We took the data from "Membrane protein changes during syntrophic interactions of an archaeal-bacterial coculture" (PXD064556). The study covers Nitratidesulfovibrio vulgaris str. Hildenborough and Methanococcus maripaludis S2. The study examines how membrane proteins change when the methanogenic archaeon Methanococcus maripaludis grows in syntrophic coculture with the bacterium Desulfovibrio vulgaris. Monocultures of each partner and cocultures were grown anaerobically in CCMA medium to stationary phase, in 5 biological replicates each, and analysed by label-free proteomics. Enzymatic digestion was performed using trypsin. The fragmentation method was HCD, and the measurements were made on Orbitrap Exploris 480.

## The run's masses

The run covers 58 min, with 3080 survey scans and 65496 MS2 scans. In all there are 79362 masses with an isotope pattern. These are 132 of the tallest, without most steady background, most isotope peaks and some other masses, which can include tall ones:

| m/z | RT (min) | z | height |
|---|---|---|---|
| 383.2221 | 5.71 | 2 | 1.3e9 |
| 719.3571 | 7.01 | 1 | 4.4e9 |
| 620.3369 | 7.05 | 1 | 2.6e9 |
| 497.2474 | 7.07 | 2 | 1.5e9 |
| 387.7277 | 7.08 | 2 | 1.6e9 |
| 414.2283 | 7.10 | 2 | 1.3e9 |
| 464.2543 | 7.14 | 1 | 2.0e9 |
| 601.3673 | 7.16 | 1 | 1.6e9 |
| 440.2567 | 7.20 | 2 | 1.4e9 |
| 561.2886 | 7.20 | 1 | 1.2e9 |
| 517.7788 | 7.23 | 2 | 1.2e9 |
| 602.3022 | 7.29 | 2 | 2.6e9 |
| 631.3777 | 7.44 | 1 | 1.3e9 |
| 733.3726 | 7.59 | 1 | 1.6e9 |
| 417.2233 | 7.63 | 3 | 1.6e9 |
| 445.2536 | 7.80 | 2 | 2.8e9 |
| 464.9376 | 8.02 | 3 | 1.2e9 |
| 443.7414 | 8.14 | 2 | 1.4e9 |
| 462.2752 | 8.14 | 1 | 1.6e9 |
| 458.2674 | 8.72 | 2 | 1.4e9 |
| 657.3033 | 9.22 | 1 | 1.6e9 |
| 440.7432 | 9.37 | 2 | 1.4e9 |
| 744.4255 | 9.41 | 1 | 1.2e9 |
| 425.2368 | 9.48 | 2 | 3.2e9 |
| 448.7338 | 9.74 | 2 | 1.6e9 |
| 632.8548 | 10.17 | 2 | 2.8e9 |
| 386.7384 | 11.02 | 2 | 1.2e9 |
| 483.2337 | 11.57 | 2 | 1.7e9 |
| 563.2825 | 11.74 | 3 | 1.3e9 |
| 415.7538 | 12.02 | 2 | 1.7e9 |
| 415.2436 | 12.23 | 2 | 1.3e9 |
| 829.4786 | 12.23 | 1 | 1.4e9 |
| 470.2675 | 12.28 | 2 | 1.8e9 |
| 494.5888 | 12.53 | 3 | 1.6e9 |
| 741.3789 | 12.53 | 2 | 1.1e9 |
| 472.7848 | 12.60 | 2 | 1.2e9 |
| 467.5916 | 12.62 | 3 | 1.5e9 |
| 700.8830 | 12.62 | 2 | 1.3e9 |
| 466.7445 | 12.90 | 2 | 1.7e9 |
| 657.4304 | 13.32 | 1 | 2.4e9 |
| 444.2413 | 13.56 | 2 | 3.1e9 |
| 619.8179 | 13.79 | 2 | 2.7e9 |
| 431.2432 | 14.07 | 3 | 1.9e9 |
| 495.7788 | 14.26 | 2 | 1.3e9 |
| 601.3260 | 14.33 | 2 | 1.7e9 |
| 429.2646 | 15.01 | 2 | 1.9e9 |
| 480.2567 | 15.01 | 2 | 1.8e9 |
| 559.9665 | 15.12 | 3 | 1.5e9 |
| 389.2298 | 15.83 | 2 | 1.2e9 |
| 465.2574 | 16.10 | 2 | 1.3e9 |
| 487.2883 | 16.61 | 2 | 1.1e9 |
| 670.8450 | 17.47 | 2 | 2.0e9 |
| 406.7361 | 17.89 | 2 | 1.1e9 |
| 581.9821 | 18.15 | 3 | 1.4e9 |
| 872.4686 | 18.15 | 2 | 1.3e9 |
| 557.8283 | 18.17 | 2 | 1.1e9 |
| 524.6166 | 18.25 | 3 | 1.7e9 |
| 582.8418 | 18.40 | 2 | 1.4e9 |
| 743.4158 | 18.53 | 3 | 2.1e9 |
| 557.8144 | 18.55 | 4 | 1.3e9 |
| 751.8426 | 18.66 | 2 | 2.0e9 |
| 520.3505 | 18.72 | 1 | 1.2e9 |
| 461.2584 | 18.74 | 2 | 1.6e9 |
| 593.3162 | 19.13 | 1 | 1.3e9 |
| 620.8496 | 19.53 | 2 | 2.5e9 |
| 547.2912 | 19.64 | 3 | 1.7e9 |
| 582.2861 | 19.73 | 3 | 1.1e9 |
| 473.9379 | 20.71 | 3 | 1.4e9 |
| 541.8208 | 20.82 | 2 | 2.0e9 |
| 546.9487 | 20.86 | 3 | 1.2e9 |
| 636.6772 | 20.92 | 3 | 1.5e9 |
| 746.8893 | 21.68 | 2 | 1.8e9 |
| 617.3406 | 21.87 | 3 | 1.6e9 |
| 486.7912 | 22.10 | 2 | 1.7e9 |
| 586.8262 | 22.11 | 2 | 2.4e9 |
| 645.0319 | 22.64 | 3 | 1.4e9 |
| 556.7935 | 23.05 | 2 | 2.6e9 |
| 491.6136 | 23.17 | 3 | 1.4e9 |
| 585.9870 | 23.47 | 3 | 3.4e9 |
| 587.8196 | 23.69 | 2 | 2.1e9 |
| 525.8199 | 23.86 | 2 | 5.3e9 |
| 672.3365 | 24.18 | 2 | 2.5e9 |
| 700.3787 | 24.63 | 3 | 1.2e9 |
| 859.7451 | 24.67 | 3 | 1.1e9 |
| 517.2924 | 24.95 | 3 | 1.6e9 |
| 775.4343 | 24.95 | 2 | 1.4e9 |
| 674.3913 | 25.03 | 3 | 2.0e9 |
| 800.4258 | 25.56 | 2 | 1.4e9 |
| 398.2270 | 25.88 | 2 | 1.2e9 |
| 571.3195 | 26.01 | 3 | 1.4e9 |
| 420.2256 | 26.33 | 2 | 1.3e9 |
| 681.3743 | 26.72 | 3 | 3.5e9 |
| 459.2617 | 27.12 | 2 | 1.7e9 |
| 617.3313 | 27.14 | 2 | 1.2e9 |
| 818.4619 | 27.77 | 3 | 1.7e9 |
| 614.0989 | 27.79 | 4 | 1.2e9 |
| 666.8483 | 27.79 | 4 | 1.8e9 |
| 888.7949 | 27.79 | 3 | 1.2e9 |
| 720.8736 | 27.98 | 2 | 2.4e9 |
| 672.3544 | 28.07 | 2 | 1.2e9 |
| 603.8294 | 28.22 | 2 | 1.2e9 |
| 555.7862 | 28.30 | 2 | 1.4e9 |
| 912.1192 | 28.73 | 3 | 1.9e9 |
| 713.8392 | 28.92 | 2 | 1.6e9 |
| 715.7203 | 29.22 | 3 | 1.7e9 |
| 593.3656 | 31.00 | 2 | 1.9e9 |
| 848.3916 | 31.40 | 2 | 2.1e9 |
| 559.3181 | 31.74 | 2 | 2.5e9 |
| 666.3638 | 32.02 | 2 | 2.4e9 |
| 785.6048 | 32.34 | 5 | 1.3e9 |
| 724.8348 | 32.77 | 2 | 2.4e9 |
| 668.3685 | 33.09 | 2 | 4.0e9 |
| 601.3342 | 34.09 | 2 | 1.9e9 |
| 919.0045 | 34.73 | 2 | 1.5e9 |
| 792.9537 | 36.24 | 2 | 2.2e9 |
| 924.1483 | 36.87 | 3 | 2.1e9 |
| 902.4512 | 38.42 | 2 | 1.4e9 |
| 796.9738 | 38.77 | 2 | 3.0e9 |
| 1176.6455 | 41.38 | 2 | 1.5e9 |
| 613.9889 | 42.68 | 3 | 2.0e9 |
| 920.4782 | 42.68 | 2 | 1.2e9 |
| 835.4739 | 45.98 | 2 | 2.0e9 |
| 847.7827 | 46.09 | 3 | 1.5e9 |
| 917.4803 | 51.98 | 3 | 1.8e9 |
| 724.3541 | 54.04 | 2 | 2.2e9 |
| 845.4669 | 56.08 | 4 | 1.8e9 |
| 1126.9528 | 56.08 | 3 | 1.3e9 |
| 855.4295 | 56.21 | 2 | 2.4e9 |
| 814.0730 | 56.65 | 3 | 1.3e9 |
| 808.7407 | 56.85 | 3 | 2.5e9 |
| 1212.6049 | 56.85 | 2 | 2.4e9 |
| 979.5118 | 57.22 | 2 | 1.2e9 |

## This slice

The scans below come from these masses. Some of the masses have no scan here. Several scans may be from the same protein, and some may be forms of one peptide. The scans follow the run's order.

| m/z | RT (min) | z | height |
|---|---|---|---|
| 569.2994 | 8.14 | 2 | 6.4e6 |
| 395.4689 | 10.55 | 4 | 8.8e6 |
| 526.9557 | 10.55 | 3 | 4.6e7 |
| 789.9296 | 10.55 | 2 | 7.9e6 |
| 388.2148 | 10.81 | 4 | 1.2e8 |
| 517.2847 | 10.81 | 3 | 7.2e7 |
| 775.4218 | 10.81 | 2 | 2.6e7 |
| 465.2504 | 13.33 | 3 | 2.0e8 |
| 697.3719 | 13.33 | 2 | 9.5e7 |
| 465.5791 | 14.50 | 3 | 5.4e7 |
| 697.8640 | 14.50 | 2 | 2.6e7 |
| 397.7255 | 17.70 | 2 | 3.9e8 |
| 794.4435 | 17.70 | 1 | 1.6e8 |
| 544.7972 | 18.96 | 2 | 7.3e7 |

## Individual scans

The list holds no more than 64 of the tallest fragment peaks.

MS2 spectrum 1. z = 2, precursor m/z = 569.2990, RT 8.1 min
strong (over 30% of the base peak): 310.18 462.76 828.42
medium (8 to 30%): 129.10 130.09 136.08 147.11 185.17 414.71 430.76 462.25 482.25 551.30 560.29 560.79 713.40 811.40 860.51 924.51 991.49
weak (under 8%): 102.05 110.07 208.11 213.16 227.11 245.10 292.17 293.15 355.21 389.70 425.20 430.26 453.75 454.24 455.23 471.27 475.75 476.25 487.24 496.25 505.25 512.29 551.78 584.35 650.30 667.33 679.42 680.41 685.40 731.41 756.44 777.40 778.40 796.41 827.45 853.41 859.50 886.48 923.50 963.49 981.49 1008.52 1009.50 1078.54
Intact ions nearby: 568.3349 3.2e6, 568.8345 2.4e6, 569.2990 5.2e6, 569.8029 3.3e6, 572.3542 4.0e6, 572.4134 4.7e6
Likeliest peptide: RKGELEDYK [near certain, 99%]
Fragment assignments:
| m/z | ion |
|---|---|
| 147.11 | y1 +K |
| 310.18 | y2 +Y |
| 425.20 | y3 +D |
| 667.33 | y5 +LE |
| 981.49 | y8 +KGE |
| 471.27 | b4 |
| 584.35 | b5 +L |
| 713.40 | b6 +E |
| 828.42 | b7 +D |
| 414.71 | b7^2 |
| 991.49 | b8 +Y |
| 496.25 | b8^2 |
| 129.10 | y1-H2O |
| 130.09 | y1-NH3 |
| 292.17 | y2-H2O |
| 293.15 | y2-NH3 |
| 650.30 | y5-NH3 |
| 454.24 | b4-NH3 |
| 811.40 | b7-NH3 |
| 487.24 | b8-H2O^2 |
| 685.40 | a6 |
| 963.49 | a8 |
| 560.29 | prec-H2O^2 |
| 102.05 | Imm-E |
| 136.08 | Imm-Y |
| 560.79 | prec-H2O^2 isotope |

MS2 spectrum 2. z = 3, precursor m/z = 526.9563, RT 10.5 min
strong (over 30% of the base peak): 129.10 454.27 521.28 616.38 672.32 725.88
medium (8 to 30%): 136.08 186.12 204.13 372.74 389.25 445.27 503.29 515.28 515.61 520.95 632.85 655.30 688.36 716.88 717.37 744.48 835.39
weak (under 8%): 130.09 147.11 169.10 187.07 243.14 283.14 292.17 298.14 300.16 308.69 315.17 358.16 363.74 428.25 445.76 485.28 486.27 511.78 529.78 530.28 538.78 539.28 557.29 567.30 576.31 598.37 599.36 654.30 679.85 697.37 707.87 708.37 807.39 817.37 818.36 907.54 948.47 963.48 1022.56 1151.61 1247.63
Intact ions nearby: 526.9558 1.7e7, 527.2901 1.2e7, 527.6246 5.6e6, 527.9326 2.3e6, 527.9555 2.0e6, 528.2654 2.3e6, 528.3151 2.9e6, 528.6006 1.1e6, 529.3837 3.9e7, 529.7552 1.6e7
Likeliest peptide: KGELEDYKLNGKGK [near certain, 99%]
Fragment assignments:
| m/z | ion |
|---|---|
| 147.11 | y1 +K |
| 204.13 | y2 +G |
| 389.25 | y4 +GK |
| 503.29 | y5 +N |
| 616.38 | y6 +L |
| 308.69 | y6^2 |
| 744.48 | y7 +K |
| 372.74 | y7^2 |
| 907.54 | y8 +Y |
| 454.27 | y8^2 |
| 1022.56 | y9 +D |
| 511.78 | y9^2 |
| 1151.61 | y10 +E |
| 576.31 | y10^2 |
| 632.85 | y11^2 +L |
| 697.37 | y12^2 +E |
| 725.88 | y13^2 +G |
| 186.12 | b2 +KG |
| 315.17 | b3 +E |
| 428.25 | b4 +L |
| 557.29 | b5 +E |
| 672.32 | b6 +D |
| 835.39 | b7 +Y |
| 963.48 | b8 +K |
| 538.78 | b9^2 +L |
| 1247.63 | b11 +NG |
| 688.36 | b12^2 +K |
| 716.88 | b13^2 +G |
| 129.10 | y1-H2O |
| 130.09 | y1-NH3 |
| 486.27 | y5-NH3 |
| 599.36 | y6-NH3 |
| 445.76 | y8-NH3^2 |
| 567.30 | y10-H2O^2 |
| 717.37 | y13-NH3^2 |
| 169.10 | b2-NH3 |
| 298.14 | b3-NH3 |
| 539.28 | b5-H2O |
| 654.30 | b6-H2O |
| 655.30 | b6-NH3 |
| 817.37 | b7-H2O |
| 818.36 | b7-NH3 |
| 529.78 | b9-H2O^2 |
| 530.28 | b9-NH3^2 |
| 679.85 | b12-NH3^2 |
| 707.87 | b13-H2O^2 |
| 708.37 | b13-NH3^2 |
| 807.39 | a7 |
| 520.95 | prec-H2O^3 |
| 521.28 | prec-NH3^3 |
| 187.07 | internal GE |
| 243.14 | internal EL |
| 292.17 | internal YK |
| 300.16 | internal GEL |
| 358.16 | internal LED |
| 136.08 | Imm-Y |

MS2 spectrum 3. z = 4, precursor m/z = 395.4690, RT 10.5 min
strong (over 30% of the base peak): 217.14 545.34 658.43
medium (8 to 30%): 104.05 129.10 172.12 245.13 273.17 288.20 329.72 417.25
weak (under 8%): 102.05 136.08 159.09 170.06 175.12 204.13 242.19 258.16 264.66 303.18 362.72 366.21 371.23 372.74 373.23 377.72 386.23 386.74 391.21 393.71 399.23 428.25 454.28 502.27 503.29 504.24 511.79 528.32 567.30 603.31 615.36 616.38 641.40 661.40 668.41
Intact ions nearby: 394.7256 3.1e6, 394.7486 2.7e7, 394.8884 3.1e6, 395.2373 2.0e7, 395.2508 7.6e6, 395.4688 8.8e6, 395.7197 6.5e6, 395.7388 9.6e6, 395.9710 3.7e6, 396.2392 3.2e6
The same neutral mass as scan 2, in a different charge state and at about the same time. Recurring here: scan 2's b4, y2, y5, y6, y7^2, y8^2 and y9^2.
Likeliest peptide: KGELEDYKLNGKGK [very likely, 90%]
Fragment assignments:
| m/z | ion |
|---|---|
| 204.13 | y2 +GK |
| 503.29 | y5 +NGK |
| 616.38 | y6 +L |
| 372.74 | y7^2 +K |
| 454.28 | y8^2 +Y |
| 303.18 | y8^3 |
| 511.79 | y9^2 +D |
| 428.25 | b4 |
| 129.10 | y1-H2O |
| 567.30 | y10-H2O^2 |
| 391.21 | prec-NH3^4 |
| 102.05 | Imm-E |
| 136.08 | Imm-Y |

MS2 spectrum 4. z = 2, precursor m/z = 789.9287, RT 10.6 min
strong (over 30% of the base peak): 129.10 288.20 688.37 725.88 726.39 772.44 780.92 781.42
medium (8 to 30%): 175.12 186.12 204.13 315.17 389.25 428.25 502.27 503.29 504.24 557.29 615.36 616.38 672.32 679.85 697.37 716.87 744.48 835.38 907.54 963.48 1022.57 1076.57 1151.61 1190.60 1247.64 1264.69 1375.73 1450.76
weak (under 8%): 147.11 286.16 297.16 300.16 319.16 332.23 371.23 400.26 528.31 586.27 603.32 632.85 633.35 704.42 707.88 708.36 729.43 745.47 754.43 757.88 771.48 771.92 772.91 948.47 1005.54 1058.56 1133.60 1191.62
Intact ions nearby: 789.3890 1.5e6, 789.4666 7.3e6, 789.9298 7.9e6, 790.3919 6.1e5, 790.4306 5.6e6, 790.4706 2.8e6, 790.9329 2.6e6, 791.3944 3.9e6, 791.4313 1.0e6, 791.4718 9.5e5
The same neutral mass as scan 3, at another charge and at about the same time. The peaks in common include scan 3's b4, y2, y5 and y6.
Likeliest peptide: KGELEDYKLNGKGK [near certain, 99%]
Fragment assignments:
| m/z | ion |
|---|---|
| 147.11 | y1 +K |
| 204.13 | y2 +G |
| 332.23 | y3 +K |
| 389.25 | y4 +G |
| 503.29 | y5 +N |
| 616.38 | y6 +L |
| 744.48 | y7 +K |
| 907.54 | y8 +Y |
| 1022.57 | y9 +D |
| 1151.61 | y10 +E |
| 1264.69 | y11 +L |
| 632.85 | y11^2 |
| 697.37 | y12^2 +E |
| 1450.76 | y13 +G |
| 725.88 | y13^2 |
| 186.12 | b2 +KG |
| 315.17 | b3 +E |
| 428.25 | b4 +L |
| 557.29 | b5 +E |
| 672.32 | b6 +D |
| 835.38 | b7 +Y |
| 963.48 | b8 +K |
| 1076.57 | b9 +L |
| 1190.60 | b10 +N |
| 1247.64 | b11 +G |
| 1375.73 | b12 +K |
| 688.37 | b12^2 |
| 716.87 | b13^2 +G |
| 129.10 | y1-H2O |
| 1005.54 | y9-NH3 |
| 1133.60 | y10-H2O |
| 297.16 | b3-H2O |
| 1058.56 | b9-H2O |
| 679.85 | b12-NH3^2 |
| 707.88 | b13-H2O^2 |
| 708.36 | b13-NH3^2 |
| 400.26 | a4 |
| 780.92 | prec-H2O^2 |
| 781.42 | prec-NH3^2 |
| 633.35 | y11^2 isotope |
| 726.39 | y13^2 isotope |

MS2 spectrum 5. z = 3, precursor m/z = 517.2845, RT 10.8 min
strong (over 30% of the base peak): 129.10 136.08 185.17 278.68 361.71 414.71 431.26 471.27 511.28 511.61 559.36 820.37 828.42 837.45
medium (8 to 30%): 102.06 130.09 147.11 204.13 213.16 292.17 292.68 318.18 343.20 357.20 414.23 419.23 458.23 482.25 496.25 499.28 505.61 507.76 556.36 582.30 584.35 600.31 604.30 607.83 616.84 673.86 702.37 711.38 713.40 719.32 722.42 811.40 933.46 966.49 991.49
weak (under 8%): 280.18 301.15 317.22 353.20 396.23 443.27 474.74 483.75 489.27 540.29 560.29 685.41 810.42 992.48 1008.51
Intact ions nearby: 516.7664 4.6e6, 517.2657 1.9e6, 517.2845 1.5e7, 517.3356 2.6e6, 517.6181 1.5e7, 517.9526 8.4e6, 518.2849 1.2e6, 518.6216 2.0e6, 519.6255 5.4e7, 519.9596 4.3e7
Against scan 1, this peptide measures about 412.25 Da heavier. Shared peaks include that scan's b4, b5, b6, b7, b7^2, b8, b8^2 and y1. Moved by the same mass: scan 1's y2 to 722.42 (y6 here), y3 to 837.45 (y7 here).
Likeliest peptide: RKGELEDYKLNGK [near certain, 99%]
Fragment assignments:
| m/z | ion |
|---|---|
| 147.11 | y1 +K |
| 204.13 | y2 +G |
| 318.18 | y3 +N |
| 431.26 | y4 +L |
| 559.36 | y5 +K |
| 280.18 | y5^2 |
| 722.42 | y6 +Y |
| 361.71 | y6^2 |
| 837.45 | y7 +D |
| 419.23 | y7^2 |
| 966.49 | y8 +E |
| 483.75 | y8^2 |
| 540.29 | y9^2 +L |
| 471.27 | b4 |
| 584.35 | b5 +L |
| 292.68 | b5^2 |
| 713.40 | b6 +E |
| 357.20 | b6^2 |
| 828.42 | b7 +D |
| 414.71 | b7^2 |
| 991.49 | b8 +Y |
| 496.25 | b8^2 |
| 616.84 | b10^2 +KL |
| 673.86 | b11^2 +N |
| 702.37 | b12^2 +G |
| 129.10 | y1-H2O |
| 130.09 | y1-NH3 |
| 301.15 | y3-NH3 |
| 414.23 | y4-NH3 |
| 353.20 | y6-NH3^2 |
| 474.74 | y8-H2O^2 |
| 810.42 | b7-H2O |
| 811.40 | b7-NH3 |
| 607.83 | b10-H2O^2 |
| 443.27 | a4 |
| 556.36 | a5 |
| 685.41 | a6 |
| 511.28 | prec-H2O^3 |
| 511.61 | prec-NH3^3 |
| 292.17 | internal YK |
| 102.06 | Imm-E |
| 136.08 | Imm-Y |
Probable second peptide in the scan: VLTDDAEAAK, charge 2, m/z 516.77; its peaks: b2 213.16, y5 489.27, y7 719.32, y8 820.37, y9 933.46

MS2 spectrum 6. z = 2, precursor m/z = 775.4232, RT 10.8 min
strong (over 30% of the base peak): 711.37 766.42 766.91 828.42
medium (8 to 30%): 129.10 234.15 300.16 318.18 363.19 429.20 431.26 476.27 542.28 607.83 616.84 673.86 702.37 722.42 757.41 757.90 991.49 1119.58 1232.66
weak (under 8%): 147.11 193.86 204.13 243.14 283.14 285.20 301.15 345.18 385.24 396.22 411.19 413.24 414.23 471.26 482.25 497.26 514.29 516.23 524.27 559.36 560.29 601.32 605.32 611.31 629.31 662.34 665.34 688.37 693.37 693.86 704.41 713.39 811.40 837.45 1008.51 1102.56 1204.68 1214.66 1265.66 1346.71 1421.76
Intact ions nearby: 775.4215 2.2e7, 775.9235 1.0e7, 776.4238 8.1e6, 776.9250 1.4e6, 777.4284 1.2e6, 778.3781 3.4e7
The same neutral mass as scan 5, at another charge and at about the same time. Recurring here: that scan's b12^2, y1, y2, y3, y4, y5, y6 and y7.
Likeliest peptide: RKGELEDYKLNGK [near certain, 99%]
Fragment assignments:
| m/z | ion |
|---|---|
| 147.11 | y1 +K |
| 204.13 | y2 +G |
| 318.18 | y3 +N |
| 431.26 | y4 +L |
| 559.36 | y5 +K |
| 722.42 | y6 +Y |
| 837.45 | y7 +D |
| 285.20 | b2 +RK |
| 471.26 | b4 +GE |
| 713.39 | b6 +LE |
| 828.42 | b7 +D |
| 991.49 | b8 +Y |
| 1119.58 | b9 +K |
| 560.29 | b9^2 |
| 1232.66 | b10 +L |
| 616.84 | b10^2 |
| 1346.71 | b11 +N |
| 673.86 | b11^2 |
| 702.37 | b12^2 +G |
| 129.10 | y1-H2O |
| 301.15 | y3-NH3 |
| 414.23 | y4-NH3 |
| 688.37 | y12-H2O^2 |
| 811.40 | b7-NH3 |
| 1102.56 | b9-NH3 |
| 1214.66 | b10-H2O |
| 607.83 | b10-H2O^2 |
| 665.34 | b11-NH3^2 |
| 693.37 | b12-H2O^2 |
| 693.86 | b12-NH3^2 |
| 1204.68 | a10 |
| 766.42 | prec-H2O^2 |
| 766.91 | prec-NH3^2 |
| 243.14 | internal EL |
| 300.16 | internal GEL |
| 429.20 | internal GELE |

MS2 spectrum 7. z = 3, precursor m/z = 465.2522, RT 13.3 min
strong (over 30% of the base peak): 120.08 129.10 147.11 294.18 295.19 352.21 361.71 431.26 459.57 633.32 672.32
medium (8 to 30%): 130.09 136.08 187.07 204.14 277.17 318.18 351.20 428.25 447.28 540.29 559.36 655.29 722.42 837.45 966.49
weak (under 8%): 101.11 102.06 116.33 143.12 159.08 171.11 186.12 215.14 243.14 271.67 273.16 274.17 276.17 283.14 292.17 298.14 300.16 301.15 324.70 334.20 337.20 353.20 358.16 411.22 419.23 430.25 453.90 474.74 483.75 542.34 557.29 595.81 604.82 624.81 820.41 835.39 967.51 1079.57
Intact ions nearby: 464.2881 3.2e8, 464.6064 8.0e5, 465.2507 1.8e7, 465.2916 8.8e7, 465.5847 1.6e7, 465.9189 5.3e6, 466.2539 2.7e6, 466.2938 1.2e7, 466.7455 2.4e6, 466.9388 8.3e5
Compared with scan 5, the neutral mass is about 156.10 Da lighter. Shared peaks include scan 5's y5, y6, y6^2, y7, y7^2, y8, y8^2 and y9^2. Shifted by that mass, divided by the ion's charge: scan 5's b5 to 428.25 (b4 here), b6 to 557.29 (b5 here), b7 to 672.32 (b6 here), b8 to 835.39 (b7 here), b11^2 to 595.81 (b10^2 here).
Likeliest peptide: KGELEDYKLNGK [near certain, 99%]
Fragment assignments:
| m/z | ion |
|---|---|
| 147.11 | y1 +K |
| 204.14 | y2 +G |
| 318.18 | y3 +N |
| 431.26 | y4 +L |
| 559.36 | y5 +K |
| 722.42 | y6 +Y |
| 361.71 | y6^2 |
| 837.45 | y7 +D |
| 419.23 | y7^2 |
| 966.49 | y8 +E |
| 483.75 | y8^2 |
| 1079.57 | y9 +L |
| 540.29 | y9^2 |
| 604.82 | y10^2 +E |
| 633.32 | y11^2 +G |
| 186.12 | b2 +KG |
| 428.25 | b4 +EL |
| 557.29 | b5 +E |
| 672.32 | b6 +D |
| 835.39 | b7 +Y |
| 595.81 | b10^2 +KLN |
| 129.10 | y1-H2O |
| 130.09 | y1-NH3 |
| 301.15 | y3-NH3 |
| 542.34 | y5-NH3 |
| 271.67 | y5-NH3^2 |
| 353.20 | y6-NH3^2 |
| 820.41 | y7-NH3 |
| 474.74 | y8-H2O^2 |
| 624.81 | y11-NH3^2 |
| 298.14 | b3-NH3 |
| 411.22 | b4-NH3 |
| 655.29 | b6-NH3 |
| 101.11 | a1 |
| 459.57 | prec-NH3^3 |
| 159.08 | internal GE-CO |
| 187.07 | internal GE |
| 215.14 | internal EL-CO |
| 243.14 | internal EL |
| 292.17 | internal YK |
| 358.16 | internal LED |
| 102.06 | Imm-E |
| 136.08 | Imm-Y |

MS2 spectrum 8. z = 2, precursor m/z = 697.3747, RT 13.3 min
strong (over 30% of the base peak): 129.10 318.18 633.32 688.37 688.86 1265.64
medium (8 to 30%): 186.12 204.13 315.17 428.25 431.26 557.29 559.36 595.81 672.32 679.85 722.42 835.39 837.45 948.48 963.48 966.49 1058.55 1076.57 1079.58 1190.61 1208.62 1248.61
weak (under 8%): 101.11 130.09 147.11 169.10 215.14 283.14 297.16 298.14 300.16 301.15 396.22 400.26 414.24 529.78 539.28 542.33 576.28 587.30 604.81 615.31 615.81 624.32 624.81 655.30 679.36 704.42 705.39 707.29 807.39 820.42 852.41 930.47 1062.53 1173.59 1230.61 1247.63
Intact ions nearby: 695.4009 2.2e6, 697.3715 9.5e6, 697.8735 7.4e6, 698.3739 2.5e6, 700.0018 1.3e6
The same neutral mass as scan 7, in a different charge state and at about the same time. Recurring here: scan 7's y4, y5, y6, y7, y8, y9, y10^2 and y11^2.
Likeliest peptide: KGELEDYKLNGK [near certain, 99%]
Fragment assignments:
| m/z | ion |
|---|---|
| 147.11 | y1 +K |
| 204.13 | y2 +G |
| 318.18 | y3 +N |
| 431.26 | y4 +L |
| 559.36 | y5 +K |
| 722.42 | y6 +Y |
| 837.45 | y7 +D |
| 966.49 | y8 +E |
| 1079.58 | y9 +L |
| 1208.62 | y10 +E |
| 604.81 | y10^2 |
| 1265.64 | y11 +G |
| 633.32 | y11^2 |
| 186.12 | b2 +KG |
| 315.17 | b3 +E |
| 428.25 | b4 +L |
| 557.29 | b5 +E |
| 672.32 | b6 +D |
| 835.39 | b7 +Y |
| 963.48 | b8 +K |
| 1076.57 | b9 +L |
| 1190.61 | b10 +N |
| 595.81 | b10^2 |
| 1247.63 | b11 +G |
| 624.32 | b11^2 |
| 129.10 | y1-H2O |
| 130.09 | y1-NH3 |
| 301.15 | y3-NH3 |
| 414.24 | y4-NH3 |
| 542.33 | y5-NH3 |
| 705.39 | y6-NH3 |
| 820.42 | y7-NH3 |
| 948.48 | y8-H2O |
| 1248.61 | y11-NH3 |
| 624.81 | y11-NH3^2 |
| 169.10 | b2-NH3 |
| 297.16 | b3-H2O |
| 298.14 | b3-NH3 |
| 539.28 | b5-H2O |
| 1058.55 | b9-H2O |
| 529.78 | b9-H2O^2 |
| 1173.59 | b10-NH3 |
| 587.30 | b10-NH3^2 |
| 1230.61 | b11-NH3 |
| 615.31 | b11-H2O^2 |
| 615.81 | b11-NH3^2 |
| 101.11 | a1 |
| 400.26 | a4 |
| 807.39 | a7 |
| 688.37 | prec-H2O^2 |
| 688.86 | prec-NH3^2 |

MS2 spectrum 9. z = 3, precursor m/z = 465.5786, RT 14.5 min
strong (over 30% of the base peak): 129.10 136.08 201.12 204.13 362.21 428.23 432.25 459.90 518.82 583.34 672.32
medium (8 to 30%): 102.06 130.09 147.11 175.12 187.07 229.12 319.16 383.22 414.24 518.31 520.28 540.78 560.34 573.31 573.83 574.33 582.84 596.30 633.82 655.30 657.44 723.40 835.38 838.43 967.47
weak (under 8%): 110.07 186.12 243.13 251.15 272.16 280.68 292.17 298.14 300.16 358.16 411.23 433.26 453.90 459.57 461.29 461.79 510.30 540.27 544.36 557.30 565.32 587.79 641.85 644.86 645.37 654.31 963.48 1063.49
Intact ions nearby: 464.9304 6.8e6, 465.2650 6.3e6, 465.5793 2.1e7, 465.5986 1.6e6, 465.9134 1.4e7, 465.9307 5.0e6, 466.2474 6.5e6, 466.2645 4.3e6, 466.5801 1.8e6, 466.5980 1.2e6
Against scan 8, the neutral mass is about 0.98 Da heavier. Shared peaks include that scan's b2, b5, b6, b7, b8, y1 and y2. Moved by the same mass, divided by the ion's charge: that scan's b10^2 to 596.30, y3 to 319.16, y4 to 432.25, y5 to 560.34, y6 to 723.40.
Likeliest peptide: KGELEDYKLN[Deamidated]GK [near certain, 99%]
Fragment assignments:
| m/z | ion |
|---|---|
| 147.11 | y1 +K |
| 204.13 | y2 +G |
| 319.16 | y3 +N[Deamidated] |
| 432.25 | y4 +L |
| 560.34 | y5 +K |
| 280.68 | y5^2 |
| 723.40 | y6 +Y |
| 362.21 | y6^2 |
| 838.43 | y7 +D |
| 967.47 | y8 +E |
| 540.78 | y9^2 +L |
| 633.82 | y11^2 +GE |
| 186.12 | b2 +KG |
| 557.30 | b5 +ELE |
| 672.32 | b6 +D |
| 835.38 | b7 +Y |
| 963.48 | b8 +K |
| 596.30 | b10^2 +LN[Deamidated] |
| 129.10 | y1-H2O |
| 130.09 | y1-NH3 |
| 414.24 | y4-H2O |
| 272.16 | y5-NH3^2 |
| 298.14 | b3-NH3 |
| 411.23 | b4-NH3 |
| 540.27 | b5-NH3 |
| 654.31 | b6-H2O |
| 655.30 | b6-NH3 |
| 587.79 | b10-NH3^2 |
| 459.57 | prec-H2O^3 |
| 459.90 | prec-NH3^3 |
| 187.07 | internal GE |
| 201.12 | internal LN[Deamidated]-CO |
| 229.12 | internal LN[Deamidated] |
| 243.13 | internal EL |
| 292.17 | internal YK |
| 300.16 | internal GEL |
| 358.16 | internal LED |
| 520.28 | internal DYKL |
| 102.06 | Imm-E |
| 136.08 | Imm-Y |

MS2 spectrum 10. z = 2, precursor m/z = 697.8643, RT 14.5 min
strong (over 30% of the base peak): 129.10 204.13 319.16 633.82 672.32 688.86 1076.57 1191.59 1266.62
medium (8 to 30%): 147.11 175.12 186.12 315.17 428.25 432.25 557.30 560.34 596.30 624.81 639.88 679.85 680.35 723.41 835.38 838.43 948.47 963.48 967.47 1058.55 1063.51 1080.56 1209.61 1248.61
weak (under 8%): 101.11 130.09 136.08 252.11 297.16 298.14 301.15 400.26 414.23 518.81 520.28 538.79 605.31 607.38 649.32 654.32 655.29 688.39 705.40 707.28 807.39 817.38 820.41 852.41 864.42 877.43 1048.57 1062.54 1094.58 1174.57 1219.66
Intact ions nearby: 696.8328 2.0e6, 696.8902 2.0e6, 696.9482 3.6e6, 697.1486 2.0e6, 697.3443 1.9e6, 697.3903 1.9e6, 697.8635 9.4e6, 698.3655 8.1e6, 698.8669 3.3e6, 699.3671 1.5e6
Same neutral mass as scan 9, at another charge and at about the same time. Recurring here: scan 9's y2, y3, y4, y5, y6, y7, y8 and y11^2.
Likeliest peptide: KGELEDYKLN[Deamidated]GK [near certain, 99%]
Fragment assignments:
| m/z | ion |
|---|---|
| 147.11 | y1 +K |
| 204.13 | y2 +G |
| 319.16 | y3 +N[Deamidated] |
| 432.25 | y4 +L |
| 560.34 | y5 +K |
| 723.41 | y6 +Y |
| 838.43 | y7 +D |
| 967.47 | y8 +E |
| 1080.56 | y9 +L |
| 1209.61 | y10 +E |
| 605.31 | y10^2 |
| 1266.62 | y11 +G |
| 633.82 | y11^2 |
| 186.12 | b2 +KG |
| 315.17 | b3 +E |
| 428.25 | b4 +L |
| 557.30 | b5 +E |
| 672.32 | b6 +D |
| 835.38 | b7 +Y |
| 963.48 | b8 +K |
| 1076.57 | b9 +L |
| 538.79 | b9^2 |
| 1191.59 | b10 +N[Deamidated] |
| 596.30 | b10^2 |
| 1248.61 | b11 +G |
| 624.81 | b11^2 |
| 129.10 | y1-H2O |
| 130.09 | y1-NH3 |
| 301.15 | y3-H2O |
| 414.23 | y4-H2O |
| 1062.54 | y9-H2O |
| 297.16 | b3-H2O |
| 298.14 | b3-NH3 |
| 654.32 | b6-H2O |
| 655.29 | b6-NH3 |
| 817.38 | b7-H2O |
| 1058.55 | b9-H2O |
| 1174.57 | b10-NH3 |
| 101.11 | a1 |
| 400.26 | a4 |
| 807.39 | a7 |
| 1048.57 | a9 |
| 688.86 | prec-H2O^2 |
| 520.28 | internal DYKL |
| 136.08 | Imm-Y |

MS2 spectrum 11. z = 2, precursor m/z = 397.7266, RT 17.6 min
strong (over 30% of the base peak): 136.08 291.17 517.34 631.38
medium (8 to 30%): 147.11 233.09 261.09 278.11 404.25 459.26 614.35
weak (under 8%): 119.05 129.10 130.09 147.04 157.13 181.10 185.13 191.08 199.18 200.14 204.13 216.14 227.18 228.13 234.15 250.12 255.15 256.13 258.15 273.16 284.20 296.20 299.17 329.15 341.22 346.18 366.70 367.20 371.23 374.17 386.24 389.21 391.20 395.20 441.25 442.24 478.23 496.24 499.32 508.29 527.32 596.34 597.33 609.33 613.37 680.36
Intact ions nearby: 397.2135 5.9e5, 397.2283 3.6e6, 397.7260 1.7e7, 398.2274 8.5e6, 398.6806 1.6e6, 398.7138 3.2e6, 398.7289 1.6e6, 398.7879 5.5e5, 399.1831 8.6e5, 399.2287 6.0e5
Likeliest peptide: YNLIGSK [near certain, 99%]
Fragment assignments:
| m/z | ion |
|---|---|
| 147.11 | y1 +K |
| 234.15 | y2 +S |
| 291.17 | y3 +G |
| 404.25 | y4 +I |
| 517.34 | y5 +L |
| 631.38 | y6 +N |
| 278.11 | b2 +YN |
| 391.20 | b3 +L |
| 129.10 | y1-H2O |
| 130.09 | y1-NH3 |
| 216.14 | y2-H2O |
| 273.16 | y3-H2O |
| 386.24 | y4-H2O |
| 499.32 | y5-H2O |
| 613.37 | y6-H2O |
| 614.35 | y6-NH3 |
| 261.09 | b2-NH3 |
| 374.17 | b3-NH3 |
| 250.12 | a2 |
| 389.21 | prec-NH3^2 |
| 199.18 | internal LI-CO |
| 200.14 | internal NL-CO |
| 227.18 | internal LI |
| 228.13 | internal NL |
| 258.15 | internal IGS |
| 284.20 | internal LIG |
| 341.22 | internal NLI |
| 371.23 | internal LIGS |
| 136.08 | Imm-Y |

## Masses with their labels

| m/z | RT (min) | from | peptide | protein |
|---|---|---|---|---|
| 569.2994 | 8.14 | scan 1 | RKGELEDYK | Transcriptional regulator (Q6LXY1) |
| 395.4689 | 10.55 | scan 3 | KGELEDYKLNGKGK | Transcriptional regulator (Q6LXY1) |
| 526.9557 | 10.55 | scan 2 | KGELEDYKLNGKGK | Transcriptional regulator (Q6LXY1) |
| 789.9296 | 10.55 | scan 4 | KGELEDYKLNGKGK | Transcriptional regulator (Q6LXY1) |
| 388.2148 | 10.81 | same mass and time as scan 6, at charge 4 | RKGELEDYKLNGK | Transcriptional regulator (Q6LXY1) |
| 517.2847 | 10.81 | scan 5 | RKGELEDYKLNGK | Transcriptional regulator (Q6LXY1) |
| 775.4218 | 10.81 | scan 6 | RKGELEDYKLNGK | Transcriptional regulator (Q6LXY1) |
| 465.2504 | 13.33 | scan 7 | KGELEDYKLNGK | Transcriptional regulator (Q6LXY1) |
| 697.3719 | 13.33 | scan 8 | KGELEDYKLNGK | Transcriptional regulator (Q6LXY1) |
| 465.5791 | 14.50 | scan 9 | KGELEDYKLN[Deamidated]GK | Transcriptional regulator (Q6LXY1) |
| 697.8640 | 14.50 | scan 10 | KGELEDYKLN[Deamidated]GK | Transcriptional regulator (Q6LXY1) |
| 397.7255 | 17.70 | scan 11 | YNLIGSK | Transcriptional regulator (Q6LXY1) |
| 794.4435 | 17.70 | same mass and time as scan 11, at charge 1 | YNLIGSK | Transcriptional regulator (Q6LXY1) |
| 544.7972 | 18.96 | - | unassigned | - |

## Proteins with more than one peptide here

- Scans 1, 2, 3, 4, 5, 6, 7, 8, 9, 10 and 11: 5 peptides of Transcriptional regulator (MMP1213, Q6LXY1). These scans cover residues 13-19 and 39-53 of its 130 residues.